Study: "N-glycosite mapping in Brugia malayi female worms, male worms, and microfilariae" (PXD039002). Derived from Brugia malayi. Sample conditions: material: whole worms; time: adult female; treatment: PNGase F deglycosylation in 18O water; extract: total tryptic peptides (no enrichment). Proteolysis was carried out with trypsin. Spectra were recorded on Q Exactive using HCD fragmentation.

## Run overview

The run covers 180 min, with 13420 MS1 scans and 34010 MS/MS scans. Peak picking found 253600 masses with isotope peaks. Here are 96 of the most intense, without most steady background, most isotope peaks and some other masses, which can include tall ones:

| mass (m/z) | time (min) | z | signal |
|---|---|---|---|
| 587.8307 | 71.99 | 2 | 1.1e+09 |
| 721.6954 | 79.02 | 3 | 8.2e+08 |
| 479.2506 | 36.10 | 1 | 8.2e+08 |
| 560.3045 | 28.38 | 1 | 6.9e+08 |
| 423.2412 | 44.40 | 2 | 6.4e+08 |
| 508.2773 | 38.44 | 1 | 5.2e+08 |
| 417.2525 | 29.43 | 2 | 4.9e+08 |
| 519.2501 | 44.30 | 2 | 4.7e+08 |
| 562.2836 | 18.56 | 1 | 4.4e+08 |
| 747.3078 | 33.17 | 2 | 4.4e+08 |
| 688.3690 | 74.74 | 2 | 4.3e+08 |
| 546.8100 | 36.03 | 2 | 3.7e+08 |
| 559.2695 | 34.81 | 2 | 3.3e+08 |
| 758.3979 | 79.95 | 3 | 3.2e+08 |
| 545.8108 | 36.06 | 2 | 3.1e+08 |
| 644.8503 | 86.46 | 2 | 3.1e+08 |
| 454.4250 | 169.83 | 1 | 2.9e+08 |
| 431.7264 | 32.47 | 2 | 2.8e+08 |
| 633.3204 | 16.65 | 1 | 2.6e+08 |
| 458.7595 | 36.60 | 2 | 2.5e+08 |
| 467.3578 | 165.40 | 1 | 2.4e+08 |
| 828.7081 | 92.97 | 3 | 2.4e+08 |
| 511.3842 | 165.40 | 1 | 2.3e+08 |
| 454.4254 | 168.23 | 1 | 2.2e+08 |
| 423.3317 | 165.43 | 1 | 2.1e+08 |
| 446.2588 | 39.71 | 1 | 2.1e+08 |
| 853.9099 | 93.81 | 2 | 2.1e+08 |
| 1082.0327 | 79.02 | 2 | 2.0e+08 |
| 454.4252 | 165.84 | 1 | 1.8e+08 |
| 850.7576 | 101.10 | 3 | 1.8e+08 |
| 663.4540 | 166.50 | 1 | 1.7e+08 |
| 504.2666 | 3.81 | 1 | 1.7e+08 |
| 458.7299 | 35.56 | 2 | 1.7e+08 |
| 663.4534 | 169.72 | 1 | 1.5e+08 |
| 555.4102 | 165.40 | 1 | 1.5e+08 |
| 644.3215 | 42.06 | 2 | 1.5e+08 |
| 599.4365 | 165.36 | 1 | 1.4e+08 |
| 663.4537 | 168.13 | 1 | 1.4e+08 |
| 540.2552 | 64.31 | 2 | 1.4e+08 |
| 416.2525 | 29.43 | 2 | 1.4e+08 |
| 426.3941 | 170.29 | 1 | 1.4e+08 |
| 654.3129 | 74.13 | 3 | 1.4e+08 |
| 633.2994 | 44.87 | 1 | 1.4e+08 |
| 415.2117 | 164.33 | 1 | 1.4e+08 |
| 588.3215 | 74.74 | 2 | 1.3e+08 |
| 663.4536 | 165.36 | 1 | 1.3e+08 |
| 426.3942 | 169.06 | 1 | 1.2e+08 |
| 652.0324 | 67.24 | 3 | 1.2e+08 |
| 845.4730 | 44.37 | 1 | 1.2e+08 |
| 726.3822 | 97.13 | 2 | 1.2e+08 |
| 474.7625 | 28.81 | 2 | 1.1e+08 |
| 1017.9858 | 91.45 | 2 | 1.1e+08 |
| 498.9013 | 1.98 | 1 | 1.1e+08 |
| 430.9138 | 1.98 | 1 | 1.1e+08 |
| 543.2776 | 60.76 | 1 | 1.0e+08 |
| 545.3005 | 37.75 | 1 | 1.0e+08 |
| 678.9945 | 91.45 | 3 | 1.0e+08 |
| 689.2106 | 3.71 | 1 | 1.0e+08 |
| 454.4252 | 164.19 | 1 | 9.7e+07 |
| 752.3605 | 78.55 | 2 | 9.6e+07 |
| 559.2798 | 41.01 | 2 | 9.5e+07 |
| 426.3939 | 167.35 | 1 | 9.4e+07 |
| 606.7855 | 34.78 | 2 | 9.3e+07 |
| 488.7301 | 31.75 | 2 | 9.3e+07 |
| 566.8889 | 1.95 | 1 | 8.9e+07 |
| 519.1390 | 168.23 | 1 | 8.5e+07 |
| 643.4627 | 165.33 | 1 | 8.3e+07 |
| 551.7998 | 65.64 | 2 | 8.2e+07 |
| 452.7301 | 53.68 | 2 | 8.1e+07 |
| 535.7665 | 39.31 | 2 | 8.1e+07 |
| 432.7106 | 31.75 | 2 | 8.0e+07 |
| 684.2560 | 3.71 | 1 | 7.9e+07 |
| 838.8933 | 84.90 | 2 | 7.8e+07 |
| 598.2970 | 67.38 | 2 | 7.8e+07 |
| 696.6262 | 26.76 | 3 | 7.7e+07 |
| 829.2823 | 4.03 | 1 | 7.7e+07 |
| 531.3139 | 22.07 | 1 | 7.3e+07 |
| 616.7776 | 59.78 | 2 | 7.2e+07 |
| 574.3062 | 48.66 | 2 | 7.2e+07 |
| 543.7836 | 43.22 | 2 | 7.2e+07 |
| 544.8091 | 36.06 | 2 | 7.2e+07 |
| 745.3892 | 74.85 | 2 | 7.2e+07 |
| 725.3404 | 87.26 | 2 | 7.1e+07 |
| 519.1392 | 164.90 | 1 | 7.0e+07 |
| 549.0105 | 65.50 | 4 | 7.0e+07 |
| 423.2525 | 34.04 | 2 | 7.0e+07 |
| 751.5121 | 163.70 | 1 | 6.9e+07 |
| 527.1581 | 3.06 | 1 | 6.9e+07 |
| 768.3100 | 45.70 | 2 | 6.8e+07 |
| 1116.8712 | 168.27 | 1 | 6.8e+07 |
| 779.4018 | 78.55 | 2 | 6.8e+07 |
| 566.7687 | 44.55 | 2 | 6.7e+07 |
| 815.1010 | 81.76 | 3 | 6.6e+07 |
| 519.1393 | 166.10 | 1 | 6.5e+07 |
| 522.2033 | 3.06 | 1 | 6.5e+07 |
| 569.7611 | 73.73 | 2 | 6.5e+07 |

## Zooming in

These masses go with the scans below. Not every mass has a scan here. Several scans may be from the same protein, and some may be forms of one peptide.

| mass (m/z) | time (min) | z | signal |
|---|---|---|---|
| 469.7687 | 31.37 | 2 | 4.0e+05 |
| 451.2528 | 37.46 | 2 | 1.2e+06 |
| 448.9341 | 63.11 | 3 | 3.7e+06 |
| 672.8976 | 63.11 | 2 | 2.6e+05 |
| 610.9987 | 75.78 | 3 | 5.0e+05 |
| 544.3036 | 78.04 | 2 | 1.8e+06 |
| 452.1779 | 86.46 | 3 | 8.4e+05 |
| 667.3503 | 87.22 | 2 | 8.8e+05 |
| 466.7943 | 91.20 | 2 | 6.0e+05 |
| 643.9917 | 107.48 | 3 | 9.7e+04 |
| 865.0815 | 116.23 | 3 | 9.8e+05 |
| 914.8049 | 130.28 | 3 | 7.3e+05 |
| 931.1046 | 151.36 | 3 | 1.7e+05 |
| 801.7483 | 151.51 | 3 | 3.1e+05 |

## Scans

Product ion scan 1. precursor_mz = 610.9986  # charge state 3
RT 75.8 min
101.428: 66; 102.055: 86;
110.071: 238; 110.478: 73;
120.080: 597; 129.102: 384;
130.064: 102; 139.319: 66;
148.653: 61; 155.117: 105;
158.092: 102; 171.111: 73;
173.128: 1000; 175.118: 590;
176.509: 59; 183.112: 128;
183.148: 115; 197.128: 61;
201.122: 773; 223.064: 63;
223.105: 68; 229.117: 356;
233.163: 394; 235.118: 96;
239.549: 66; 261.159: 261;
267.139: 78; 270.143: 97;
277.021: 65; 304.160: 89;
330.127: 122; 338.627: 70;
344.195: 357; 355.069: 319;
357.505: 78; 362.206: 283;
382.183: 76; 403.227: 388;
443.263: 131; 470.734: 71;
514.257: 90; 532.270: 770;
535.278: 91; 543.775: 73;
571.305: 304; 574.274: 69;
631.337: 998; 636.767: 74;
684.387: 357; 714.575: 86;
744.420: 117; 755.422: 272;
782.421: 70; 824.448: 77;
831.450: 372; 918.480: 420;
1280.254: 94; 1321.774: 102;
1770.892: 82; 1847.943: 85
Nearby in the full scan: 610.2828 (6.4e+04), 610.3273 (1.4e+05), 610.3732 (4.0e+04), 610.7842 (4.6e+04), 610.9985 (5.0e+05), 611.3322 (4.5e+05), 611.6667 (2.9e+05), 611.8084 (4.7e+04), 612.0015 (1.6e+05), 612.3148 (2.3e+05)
Rank 1: KIEEAIASASSLVEVER
Confidence: almost certain
Protein: Probable U2 small nuclear ribonucleoprotein A' (bma-mog-2, A0A0K0IZD7)
Assignments: 175.118 = y1 +R, 304.160 = y2 +E, 403.227 = y3 +V, 532.270 = y4 +E, 631.337 = y5 +V, 744.420 = y6 +L, 831.450 = y7 +S, 918.480 = y8 +S, 571.305 = b5, 684.387 = b6 +I, 755.422 = b7 +A, 158.092 = y1-17, 514.257 = y4-18, 824.448 = b8-18, 535.278 = b11-18^2, 330.127 = internal-EEA, 102.055 = imm(E)

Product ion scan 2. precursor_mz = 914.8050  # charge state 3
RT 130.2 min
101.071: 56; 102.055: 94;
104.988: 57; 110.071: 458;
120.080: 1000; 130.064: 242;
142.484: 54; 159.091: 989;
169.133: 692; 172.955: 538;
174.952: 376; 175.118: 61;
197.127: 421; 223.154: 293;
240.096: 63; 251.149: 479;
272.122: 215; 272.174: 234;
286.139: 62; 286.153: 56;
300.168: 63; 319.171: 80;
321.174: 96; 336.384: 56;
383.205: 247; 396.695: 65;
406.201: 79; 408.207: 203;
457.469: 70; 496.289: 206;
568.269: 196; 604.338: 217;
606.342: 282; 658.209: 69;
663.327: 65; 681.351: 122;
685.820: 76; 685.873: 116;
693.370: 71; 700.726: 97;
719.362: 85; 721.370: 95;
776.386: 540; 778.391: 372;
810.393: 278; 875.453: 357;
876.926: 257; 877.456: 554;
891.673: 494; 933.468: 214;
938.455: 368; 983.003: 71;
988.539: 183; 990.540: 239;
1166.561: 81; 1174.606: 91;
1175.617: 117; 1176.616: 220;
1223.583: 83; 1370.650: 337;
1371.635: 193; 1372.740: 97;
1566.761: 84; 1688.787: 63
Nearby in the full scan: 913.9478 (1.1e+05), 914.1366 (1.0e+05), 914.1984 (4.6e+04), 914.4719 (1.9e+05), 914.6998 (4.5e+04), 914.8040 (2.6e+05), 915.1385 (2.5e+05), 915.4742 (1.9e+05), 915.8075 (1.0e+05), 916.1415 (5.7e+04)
Rank 1: HLSTELEQLDGFPVWLVGDVVSGSR at M+2
Confidence: almost certain
Protein: BMA-SELD-1, isoform c (bma-seld-1, A0A0K0JNN8)
Assignments: 175.118 = y1 +R, 319.171 = y3 +GS, 406.201 = y4 +S, 604.338 = y6 +VV, 719.362 = y7 +D, 776.386 = y8 +G, 875.453 = y9 +V, 988.539 = y10 +L, 1174.606 = y11 +W, 685.873 = y13^2 +PV, 251.149 = b2 +HL, 568.269 = b5 +STE, 681.351 = b6 +L, 810.393 = b7 +E, 938.455 = b8 +Q, 1166.561 = b10 +LD, 1223.583 = b11 +G, 1370.650 = b12 +F, 1566.761 = b14 +PV, 876.926 = b15^2 +W, 933.468 = b16^2 +L, 983.003 = b17^2 +V, 396.695 = b7-18^2, 223.154 = a2, 169.133 = internal-PV-28, 197.127 = internal-PV, 272.122 = internal-VGD, 272.174 = internal-WL-28, 286.139 = internal-LDG, 286.153 = internal-VW, 300.168 = internal-WL, 383.205 = internal-PVW, 496.289 = internal-PVWL, 101.071 = imm(Q), 102.055 = imm(E), 110.071 = imm(H), 120.080 = imm(F), 159.091 = imm(W), 1175.617 = y11 iso1, 1176.616 = y11 iso2

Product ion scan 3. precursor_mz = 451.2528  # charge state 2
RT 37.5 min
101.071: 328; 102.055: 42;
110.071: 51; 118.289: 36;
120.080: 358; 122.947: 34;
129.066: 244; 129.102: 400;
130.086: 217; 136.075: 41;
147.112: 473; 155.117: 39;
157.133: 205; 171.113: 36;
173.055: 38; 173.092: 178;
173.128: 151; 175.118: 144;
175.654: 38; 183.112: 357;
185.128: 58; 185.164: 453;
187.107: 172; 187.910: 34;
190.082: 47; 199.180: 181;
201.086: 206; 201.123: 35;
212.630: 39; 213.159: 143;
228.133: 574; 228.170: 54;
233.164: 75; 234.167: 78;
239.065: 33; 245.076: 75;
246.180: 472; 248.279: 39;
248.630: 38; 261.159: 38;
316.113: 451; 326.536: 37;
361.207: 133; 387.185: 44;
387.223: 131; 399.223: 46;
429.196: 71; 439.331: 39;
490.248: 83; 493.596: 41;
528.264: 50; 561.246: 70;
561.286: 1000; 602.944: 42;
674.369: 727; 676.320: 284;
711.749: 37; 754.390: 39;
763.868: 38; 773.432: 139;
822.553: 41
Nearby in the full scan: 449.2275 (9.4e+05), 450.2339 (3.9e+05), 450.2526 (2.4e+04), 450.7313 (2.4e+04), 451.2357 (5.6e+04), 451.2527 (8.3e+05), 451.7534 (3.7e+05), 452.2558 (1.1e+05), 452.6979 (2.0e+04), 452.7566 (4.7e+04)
Rank 1: GAVIAEDVK
Confidence: almost certain
Protein: BMA-SELD-1, isoform c (bma-seld-1, A0A0K0JNN8)
Assignments: 147.112 = y1 +K, 246.180 = y2 +V, 361.207 = y3 +D, 490.248 = y4 +E, 561.286 = y5 +A, 674.369 = y6 +I, 773.432 = y7 +V, 387.223 = y7^2, 129.066 = b2 +GA, 228.133 = b3 +V, 129.102 = y1-18, 130.086 = y1-17, 228.170 = y2-18, 101.071 = a2, 157.133 = internal-IA-28, 171.113 = internal-AV, 173.092 = internal-AE-28, 185.128 = internal-IA, 185.164 = internal-VI-28, 201.086 = internal-AE, 213.159 = internal-VI, 245.076 = internal-ED, 316.113 = internal-AED, 429.196 = internal-IAED, 102.055 = imm(E)

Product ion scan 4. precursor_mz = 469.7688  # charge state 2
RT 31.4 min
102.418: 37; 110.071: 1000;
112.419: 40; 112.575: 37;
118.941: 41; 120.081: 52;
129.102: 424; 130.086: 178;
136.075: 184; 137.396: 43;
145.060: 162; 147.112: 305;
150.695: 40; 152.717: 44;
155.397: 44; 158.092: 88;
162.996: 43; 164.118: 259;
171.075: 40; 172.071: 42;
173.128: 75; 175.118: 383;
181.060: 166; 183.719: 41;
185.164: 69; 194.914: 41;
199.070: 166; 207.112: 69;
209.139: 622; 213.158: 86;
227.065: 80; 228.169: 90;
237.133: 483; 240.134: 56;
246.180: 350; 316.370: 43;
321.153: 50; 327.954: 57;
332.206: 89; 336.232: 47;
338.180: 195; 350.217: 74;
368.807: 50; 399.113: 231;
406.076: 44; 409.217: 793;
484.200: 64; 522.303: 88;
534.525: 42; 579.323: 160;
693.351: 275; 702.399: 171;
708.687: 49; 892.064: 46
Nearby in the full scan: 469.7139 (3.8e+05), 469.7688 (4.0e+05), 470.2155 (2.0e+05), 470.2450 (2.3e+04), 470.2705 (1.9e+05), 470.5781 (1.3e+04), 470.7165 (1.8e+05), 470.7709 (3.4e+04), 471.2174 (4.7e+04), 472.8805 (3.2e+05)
Rank 1: HVIVEDVK
Confidence: highly likely
Protein: BMA-NPP-16 (bma-npp-16, A0A0K0JQ02)
Assignments: 147.112 = y1 +K, 246.180 = y2 +V, 702.399 = y6, 237.133 = b2 +HV, 350.217 = b3 +I, 693.351 = b6 +VED, 129.102 = y1-18, 130.086 = y1-17, 228.169 = y2-18, 332.206 = b3-18, 209.139 = a2, 185.164 = internal-VI-28, 213.158 = internal-VI, 110.071 = imm(H)

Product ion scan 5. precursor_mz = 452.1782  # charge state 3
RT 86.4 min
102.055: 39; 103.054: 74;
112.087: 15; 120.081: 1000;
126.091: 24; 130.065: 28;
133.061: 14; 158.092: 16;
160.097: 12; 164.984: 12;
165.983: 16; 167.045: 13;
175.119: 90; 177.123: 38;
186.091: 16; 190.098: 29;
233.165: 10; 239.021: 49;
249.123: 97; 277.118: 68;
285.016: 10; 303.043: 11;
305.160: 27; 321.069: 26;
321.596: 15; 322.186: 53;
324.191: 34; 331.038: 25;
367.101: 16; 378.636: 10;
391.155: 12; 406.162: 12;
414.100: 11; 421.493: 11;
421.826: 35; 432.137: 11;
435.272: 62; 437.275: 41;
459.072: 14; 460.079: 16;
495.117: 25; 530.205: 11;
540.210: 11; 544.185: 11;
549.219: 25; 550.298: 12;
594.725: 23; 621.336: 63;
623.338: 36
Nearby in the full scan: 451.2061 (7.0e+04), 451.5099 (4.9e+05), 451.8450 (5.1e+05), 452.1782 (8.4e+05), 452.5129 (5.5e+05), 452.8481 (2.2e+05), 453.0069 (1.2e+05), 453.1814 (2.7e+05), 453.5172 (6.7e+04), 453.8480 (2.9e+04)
Rank 1: unknown

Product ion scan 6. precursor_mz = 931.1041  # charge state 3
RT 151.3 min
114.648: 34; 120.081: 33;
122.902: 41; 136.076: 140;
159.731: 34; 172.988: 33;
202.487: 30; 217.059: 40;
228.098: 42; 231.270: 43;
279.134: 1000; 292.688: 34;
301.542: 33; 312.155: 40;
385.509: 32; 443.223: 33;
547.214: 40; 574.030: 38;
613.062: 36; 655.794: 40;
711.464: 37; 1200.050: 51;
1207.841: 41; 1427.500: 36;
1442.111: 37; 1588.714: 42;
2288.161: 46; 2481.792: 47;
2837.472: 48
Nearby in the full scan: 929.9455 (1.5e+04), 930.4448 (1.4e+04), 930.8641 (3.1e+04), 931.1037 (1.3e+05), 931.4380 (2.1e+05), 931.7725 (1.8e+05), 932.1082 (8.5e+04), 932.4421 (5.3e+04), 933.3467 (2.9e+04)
Rank 1: no reliable match

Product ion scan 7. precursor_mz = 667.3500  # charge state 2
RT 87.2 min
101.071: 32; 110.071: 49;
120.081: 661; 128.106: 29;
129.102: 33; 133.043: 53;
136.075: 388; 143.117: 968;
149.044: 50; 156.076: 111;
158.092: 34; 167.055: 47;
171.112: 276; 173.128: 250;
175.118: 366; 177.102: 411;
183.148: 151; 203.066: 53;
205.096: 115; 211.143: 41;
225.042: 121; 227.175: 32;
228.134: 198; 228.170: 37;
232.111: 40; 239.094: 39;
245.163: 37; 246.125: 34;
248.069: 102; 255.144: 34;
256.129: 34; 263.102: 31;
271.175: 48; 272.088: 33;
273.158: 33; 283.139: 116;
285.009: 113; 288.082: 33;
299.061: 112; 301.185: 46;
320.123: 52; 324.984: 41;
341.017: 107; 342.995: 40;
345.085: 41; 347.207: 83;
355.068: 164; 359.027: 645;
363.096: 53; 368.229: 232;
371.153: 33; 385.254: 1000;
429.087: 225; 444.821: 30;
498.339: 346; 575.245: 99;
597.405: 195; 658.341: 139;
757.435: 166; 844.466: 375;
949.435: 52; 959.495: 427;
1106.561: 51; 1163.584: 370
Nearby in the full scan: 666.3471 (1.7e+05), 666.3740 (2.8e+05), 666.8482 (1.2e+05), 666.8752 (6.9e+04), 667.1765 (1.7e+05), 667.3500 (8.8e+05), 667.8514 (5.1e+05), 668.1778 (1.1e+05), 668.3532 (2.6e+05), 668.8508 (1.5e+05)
Rank 1: GIGFDSC(cam)VIPLR
Confidence: almost certain
Protein: BMA-SELD-1, isoform c (bma-seld-1, A0A0K0JNN8)
Assignments: 175.118 = y1 +R, 385.254 = y3 +PL, 498.339 = y4 +I, 597.405 = y5 +V, 757.435 = y6 +C(cam), 844.466 = y7 +S, 959.495 = y8 +D, 1106.561 = y9 +F, 1163.584 = y10 +G, 171.112 = b2 +GI, 228.134 = b3 +G, 949.435 = b9, 158.092 = y1-17, 271.175 = y2-17, 368.229 = y3-17, 143.117 = a2, 658.341 = parent-18^2, 177.102 = internal-GF-28, 183.148 = internal-IP-28, 203.066 = internal-DS, 205.096 = internal-GF, 211.143 = internal-IP, 248.069 = internal-SC(cam), 263.102 = internal-FD, 320.123 = internal-GFD, 345.085 = internal-DSC(cam)-18, 363.096 = internal-DSC(cam), 120.081 = imm(F), 133.043 = imm(C(cam))

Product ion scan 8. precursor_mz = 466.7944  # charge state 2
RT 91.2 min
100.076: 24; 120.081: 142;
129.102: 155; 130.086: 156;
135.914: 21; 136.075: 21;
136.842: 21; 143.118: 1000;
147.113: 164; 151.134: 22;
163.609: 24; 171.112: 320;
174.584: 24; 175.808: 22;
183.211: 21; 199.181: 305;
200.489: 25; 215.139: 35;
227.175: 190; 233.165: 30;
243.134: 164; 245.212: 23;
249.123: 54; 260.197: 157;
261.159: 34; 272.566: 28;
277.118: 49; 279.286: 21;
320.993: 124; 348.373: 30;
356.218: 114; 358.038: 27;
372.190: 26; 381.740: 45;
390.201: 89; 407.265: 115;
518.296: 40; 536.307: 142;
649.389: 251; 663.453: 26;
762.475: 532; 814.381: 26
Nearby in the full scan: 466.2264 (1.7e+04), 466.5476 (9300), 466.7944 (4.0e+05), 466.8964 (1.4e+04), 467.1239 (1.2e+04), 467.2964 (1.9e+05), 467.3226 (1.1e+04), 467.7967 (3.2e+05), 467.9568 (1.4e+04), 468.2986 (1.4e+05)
Rank 1: AVLLEFLK
Confidence: almost certain
Protein: BMA-SELD-1, isoform c (bma-seld-1, A0A0K0JNN8)
Assignments: 147.113 = y1 +K, 260.197 = y2 +L, 407.265 = y3 +F, 536.307 = y4 +E, 649.389 = y5 +L, 762.475 = y6 +L, 381.740 = y6^2, 171.112 = b2 +AV, 129.102 = y1-18, 130.086 = y1-17, 518.296 = y4-18, 143.118 = a2, 199.181 = internal-LL-28, 215.139 = internal-LE-28, 227.175 = internal-LL, 233.165 = internal-FL-28, 243.134 = internal-LE, 249.123 = internal-EF-28, 261.159 = internal-FL, 277.118 = internal-EF, 356.218 = internal-LLE, 372.190 = internal-LEF-18, 390.201 = internal-LEF, 120.081 = imm(F)

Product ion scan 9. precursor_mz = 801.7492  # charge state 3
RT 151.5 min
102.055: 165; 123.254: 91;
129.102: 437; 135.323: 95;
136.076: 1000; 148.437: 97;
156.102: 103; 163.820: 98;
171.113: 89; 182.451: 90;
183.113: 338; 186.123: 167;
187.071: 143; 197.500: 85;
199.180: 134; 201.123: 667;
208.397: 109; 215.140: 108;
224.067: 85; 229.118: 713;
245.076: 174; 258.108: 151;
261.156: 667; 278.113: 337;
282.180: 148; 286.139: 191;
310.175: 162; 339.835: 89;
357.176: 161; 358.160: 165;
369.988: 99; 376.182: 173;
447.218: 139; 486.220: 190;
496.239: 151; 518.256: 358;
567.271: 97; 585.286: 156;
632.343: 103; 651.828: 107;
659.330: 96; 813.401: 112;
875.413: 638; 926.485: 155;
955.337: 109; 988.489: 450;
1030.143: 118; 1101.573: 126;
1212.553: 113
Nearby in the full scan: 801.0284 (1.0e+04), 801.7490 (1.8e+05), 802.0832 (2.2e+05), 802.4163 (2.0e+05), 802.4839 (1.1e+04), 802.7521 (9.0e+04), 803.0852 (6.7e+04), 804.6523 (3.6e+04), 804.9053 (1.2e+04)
Rank 1: EVVADAVEIYNVLLDELAADGGK
Confidence: almost certain
Protein: alpha-mannosidase (Bm9778, A0A0H5S7L5)
Assignments: 261.156 = y3 +GGK, 376.182 = y4 +D, 447.218 = y5 +A, 518.256 = y6 +A, 875.413 = y9 +DEL, 988.489 = y10 +L, 1101.573 = y11 +L, 229.118 = b2 +EV, 585.286 = b6, 813.401 = b8 +VE, 926.485 = b9 +I, 129.102 = y1-18, 186.123 = y2-18, 310.175 = b3-18, 496.239 = b5-18, 567.271 = b6-18, 102.055 = a1, 201.123 = a2, 171.113 = internal-VA, 187.071 = internal-AD, 245.076 = internal-DE, 258.108 = internal-ADA, 278.113 = internal-YN, 286.139 = internal-VAD, 357.176 = internal-VADA, 358.160 = internal-LDE, 136.076 = imm(Y)

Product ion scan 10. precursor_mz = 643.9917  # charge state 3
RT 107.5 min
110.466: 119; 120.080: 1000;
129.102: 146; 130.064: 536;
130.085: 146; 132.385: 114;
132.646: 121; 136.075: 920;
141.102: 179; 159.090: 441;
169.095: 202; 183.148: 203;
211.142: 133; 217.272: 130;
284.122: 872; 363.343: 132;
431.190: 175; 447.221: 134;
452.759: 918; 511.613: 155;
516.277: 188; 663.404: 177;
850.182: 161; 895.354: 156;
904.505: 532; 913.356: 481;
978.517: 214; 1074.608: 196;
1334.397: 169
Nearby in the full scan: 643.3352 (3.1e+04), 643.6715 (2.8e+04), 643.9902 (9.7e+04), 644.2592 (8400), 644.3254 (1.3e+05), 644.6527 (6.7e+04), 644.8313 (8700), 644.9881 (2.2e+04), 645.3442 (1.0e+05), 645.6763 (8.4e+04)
Rank 1: SGFNSAEYGLPADFLLTK
Confidence: about even
Protein: BMA-SELD-1, isoform c (bma-seld-1, A0A0K0JNN8), if the peptide is right
Assignments: 904.505 = y8, 452.759 = y8^2, 1074.608 = y10 +GL, 913.356 = b9, 129.102 = y1-18, 130.085 = y1-17, 895.354 = b9-18, 141.102 = internal-PA-28, 169.095 = internal-PA, 183.148 = internal-LP-28, 211.142 = internal-LP, 284.122 = internal-PAD, 431.190 = internal-PADF, 447.221 = internal-ADFL, 120.080 = imm(F), 136.075 = imm(Y)

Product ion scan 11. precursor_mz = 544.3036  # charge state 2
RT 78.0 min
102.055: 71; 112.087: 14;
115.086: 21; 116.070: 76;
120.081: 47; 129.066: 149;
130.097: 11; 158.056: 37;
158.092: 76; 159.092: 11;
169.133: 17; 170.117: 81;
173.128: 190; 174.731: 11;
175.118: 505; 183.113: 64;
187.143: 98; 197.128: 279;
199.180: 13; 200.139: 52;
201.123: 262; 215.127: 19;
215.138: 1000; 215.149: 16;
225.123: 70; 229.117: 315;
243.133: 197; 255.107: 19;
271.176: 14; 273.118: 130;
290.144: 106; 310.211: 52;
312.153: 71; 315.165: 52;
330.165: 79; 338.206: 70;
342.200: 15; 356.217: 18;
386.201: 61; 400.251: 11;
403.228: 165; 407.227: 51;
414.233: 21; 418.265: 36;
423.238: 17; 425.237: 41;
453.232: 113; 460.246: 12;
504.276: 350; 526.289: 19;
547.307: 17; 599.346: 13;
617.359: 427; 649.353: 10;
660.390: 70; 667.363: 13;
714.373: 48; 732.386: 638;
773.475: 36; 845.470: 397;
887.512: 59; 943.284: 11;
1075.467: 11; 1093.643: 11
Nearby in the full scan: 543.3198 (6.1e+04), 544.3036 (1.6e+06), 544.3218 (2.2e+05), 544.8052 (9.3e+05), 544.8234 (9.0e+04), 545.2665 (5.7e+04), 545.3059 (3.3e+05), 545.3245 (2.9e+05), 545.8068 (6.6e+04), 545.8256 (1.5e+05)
Rank 1: EIIDLTLDR
Confidence: almost certain
Protein: Tubulin alpha chain (bma-mec-12, A0A0I9N4L1)
Assignments: 175.118 = y1 +R, 290.144 = y2 +D, 403.228 = y3 +L, 504.276 = y4 +T, 617.359 = y5 +L, 732.386 = y6 +D, 845.470 = y7 +I, 423.238 = y7^2, 243.133 = b2 +EI, 356.217 = b3 +I, 158.092 = y1-17, 273.118 = y2-17, 386.201 = y3-17, 599.346 = y5-18, 714.373 = y6-18, 414.233 = y7-18^2, 225.123 = b2-18, 338.206 = b3-18, 453.232 = b4-18, 667.363 = b6-18, 102.055 = a1, 215.138 = a2, 201.123 = internal-ID-28, 229.117 = internal-ID, 312.153 = internal-DLT-18, 330.165 = internal-DLT, 342.200 = internal-IID, 112.087 = imm(R-17)

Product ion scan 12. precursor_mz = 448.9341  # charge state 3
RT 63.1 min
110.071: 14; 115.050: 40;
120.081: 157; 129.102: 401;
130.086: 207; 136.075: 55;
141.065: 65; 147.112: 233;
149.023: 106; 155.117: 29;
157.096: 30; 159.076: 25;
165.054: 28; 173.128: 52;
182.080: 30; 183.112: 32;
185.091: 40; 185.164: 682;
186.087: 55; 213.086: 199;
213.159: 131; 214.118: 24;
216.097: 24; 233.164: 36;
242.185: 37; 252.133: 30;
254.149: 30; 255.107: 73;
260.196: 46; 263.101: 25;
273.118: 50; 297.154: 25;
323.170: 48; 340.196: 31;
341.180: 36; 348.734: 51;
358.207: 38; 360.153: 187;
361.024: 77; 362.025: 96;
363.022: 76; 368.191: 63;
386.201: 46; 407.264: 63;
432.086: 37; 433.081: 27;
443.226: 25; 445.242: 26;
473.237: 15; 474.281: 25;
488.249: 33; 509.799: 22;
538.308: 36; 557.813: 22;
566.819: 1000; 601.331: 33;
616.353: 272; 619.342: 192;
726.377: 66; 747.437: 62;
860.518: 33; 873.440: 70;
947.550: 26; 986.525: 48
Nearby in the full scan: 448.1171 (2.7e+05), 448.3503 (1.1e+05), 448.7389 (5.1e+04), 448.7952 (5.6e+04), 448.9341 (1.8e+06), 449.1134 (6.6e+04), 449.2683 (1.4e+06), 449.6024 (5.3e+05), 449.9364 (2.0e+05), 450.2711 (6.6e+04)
Rank 1: LVGGASLKPDFIK
Confidence: almost certain
Protein: Triosephosphate isomerase (bma-tpi-1, A0A0J9YA50)
Assignments: 147.112 = y1 +K, 260.196 = y2 +I, 407.264 = y3 +F, 619.342 = y5 +PD, 747.437 = y6 +K, 860.518 = y7 +L, 947.550 = y8 +S, 474.281 = y8^2, 509.799 = y9^2 +A, 538.308 = y10^2 +G, 566.819 = y11^2 +G, 616.353 = y12^2 +V, 213.159 = b2 +LV, 129.102 = y1-18, 130.086 = y1-17, 601.331 = y5-18, 557.813 = y11-18^2, 185.164 = a2, 242.185 = a3, 115.050 = internal-GG, 141.065 = internal-AS-18, 157.096 = internal-VG, 159.076 = internal-AS, 185.091 = internal-PD-28, 186.087 = internal-GGA, 213.086 = internal-PD, 214.118 = internal-VGG, 216.097 = internal-GAS, 263.101 = internal-DF, 273.118 = internal-GGAS, 341.180 = internal-KPD, 360.153 = internal-PDF, 473.237 = internal-PDFI, 488.249 = internal-KPDF, 120.081 = imm(F)

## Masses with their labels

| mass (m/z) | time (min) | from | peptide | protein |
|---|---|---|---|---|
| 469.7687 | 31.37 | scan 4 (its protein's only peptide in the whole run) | HVIVEDVK | bma-npp-16 (rests on one peptide) |
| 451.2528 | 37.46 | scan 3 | GAVIAEDVK | bma-seld-1 |
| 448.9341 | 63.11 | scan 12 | LVGGASLKPDFIK | bma-tpi-1 |
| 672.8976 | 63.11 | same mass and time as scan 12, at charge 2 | LVGGASLKPDFIK | bma-tpi-1 |
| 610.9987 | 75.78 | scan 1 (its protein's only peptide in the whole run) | KIEEAIASASSLVEVER | bma-mog-2 (rests on one peptide) |
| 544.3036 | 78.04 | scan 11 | EIIDLTLDR | bma-mec-12 |
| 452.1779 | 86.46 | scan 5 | unknown | - |
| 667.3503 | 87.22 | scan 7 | GIGFDSC(cam)VIPLR | bma-seld-1 |
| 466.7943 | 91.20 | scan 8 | AVLLEFLK | bma-seld-1 |
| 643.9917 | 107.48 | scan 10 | SGFNSAEYGLPADFLLTK (uncertain) | bma-seld-1, if the peptide is right |
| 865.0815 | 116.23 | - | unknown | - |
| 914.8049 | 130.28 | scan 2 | HLSTELEQLDGFPVWLVGDVVSGSR at M+2 | bma-seld-1 |
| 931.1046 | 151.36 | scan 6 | unknown | - |
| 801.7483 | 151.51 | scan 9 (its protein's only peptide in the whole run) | EVVADAVEIYNVLLDELAADGGK | alpha-mannosidase (A0A0H5S7L5) (rests on one peptide) |

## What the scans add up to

- Scans 2, 3, 7 and 8: 4 peptides of BMA-SELD-1, isoform c (bma-seld-1, A0A0K0JNN8). These scans cover residues 41-48, 54-65 and 342-375 of its 386 residues. Scan 10 may belong here too.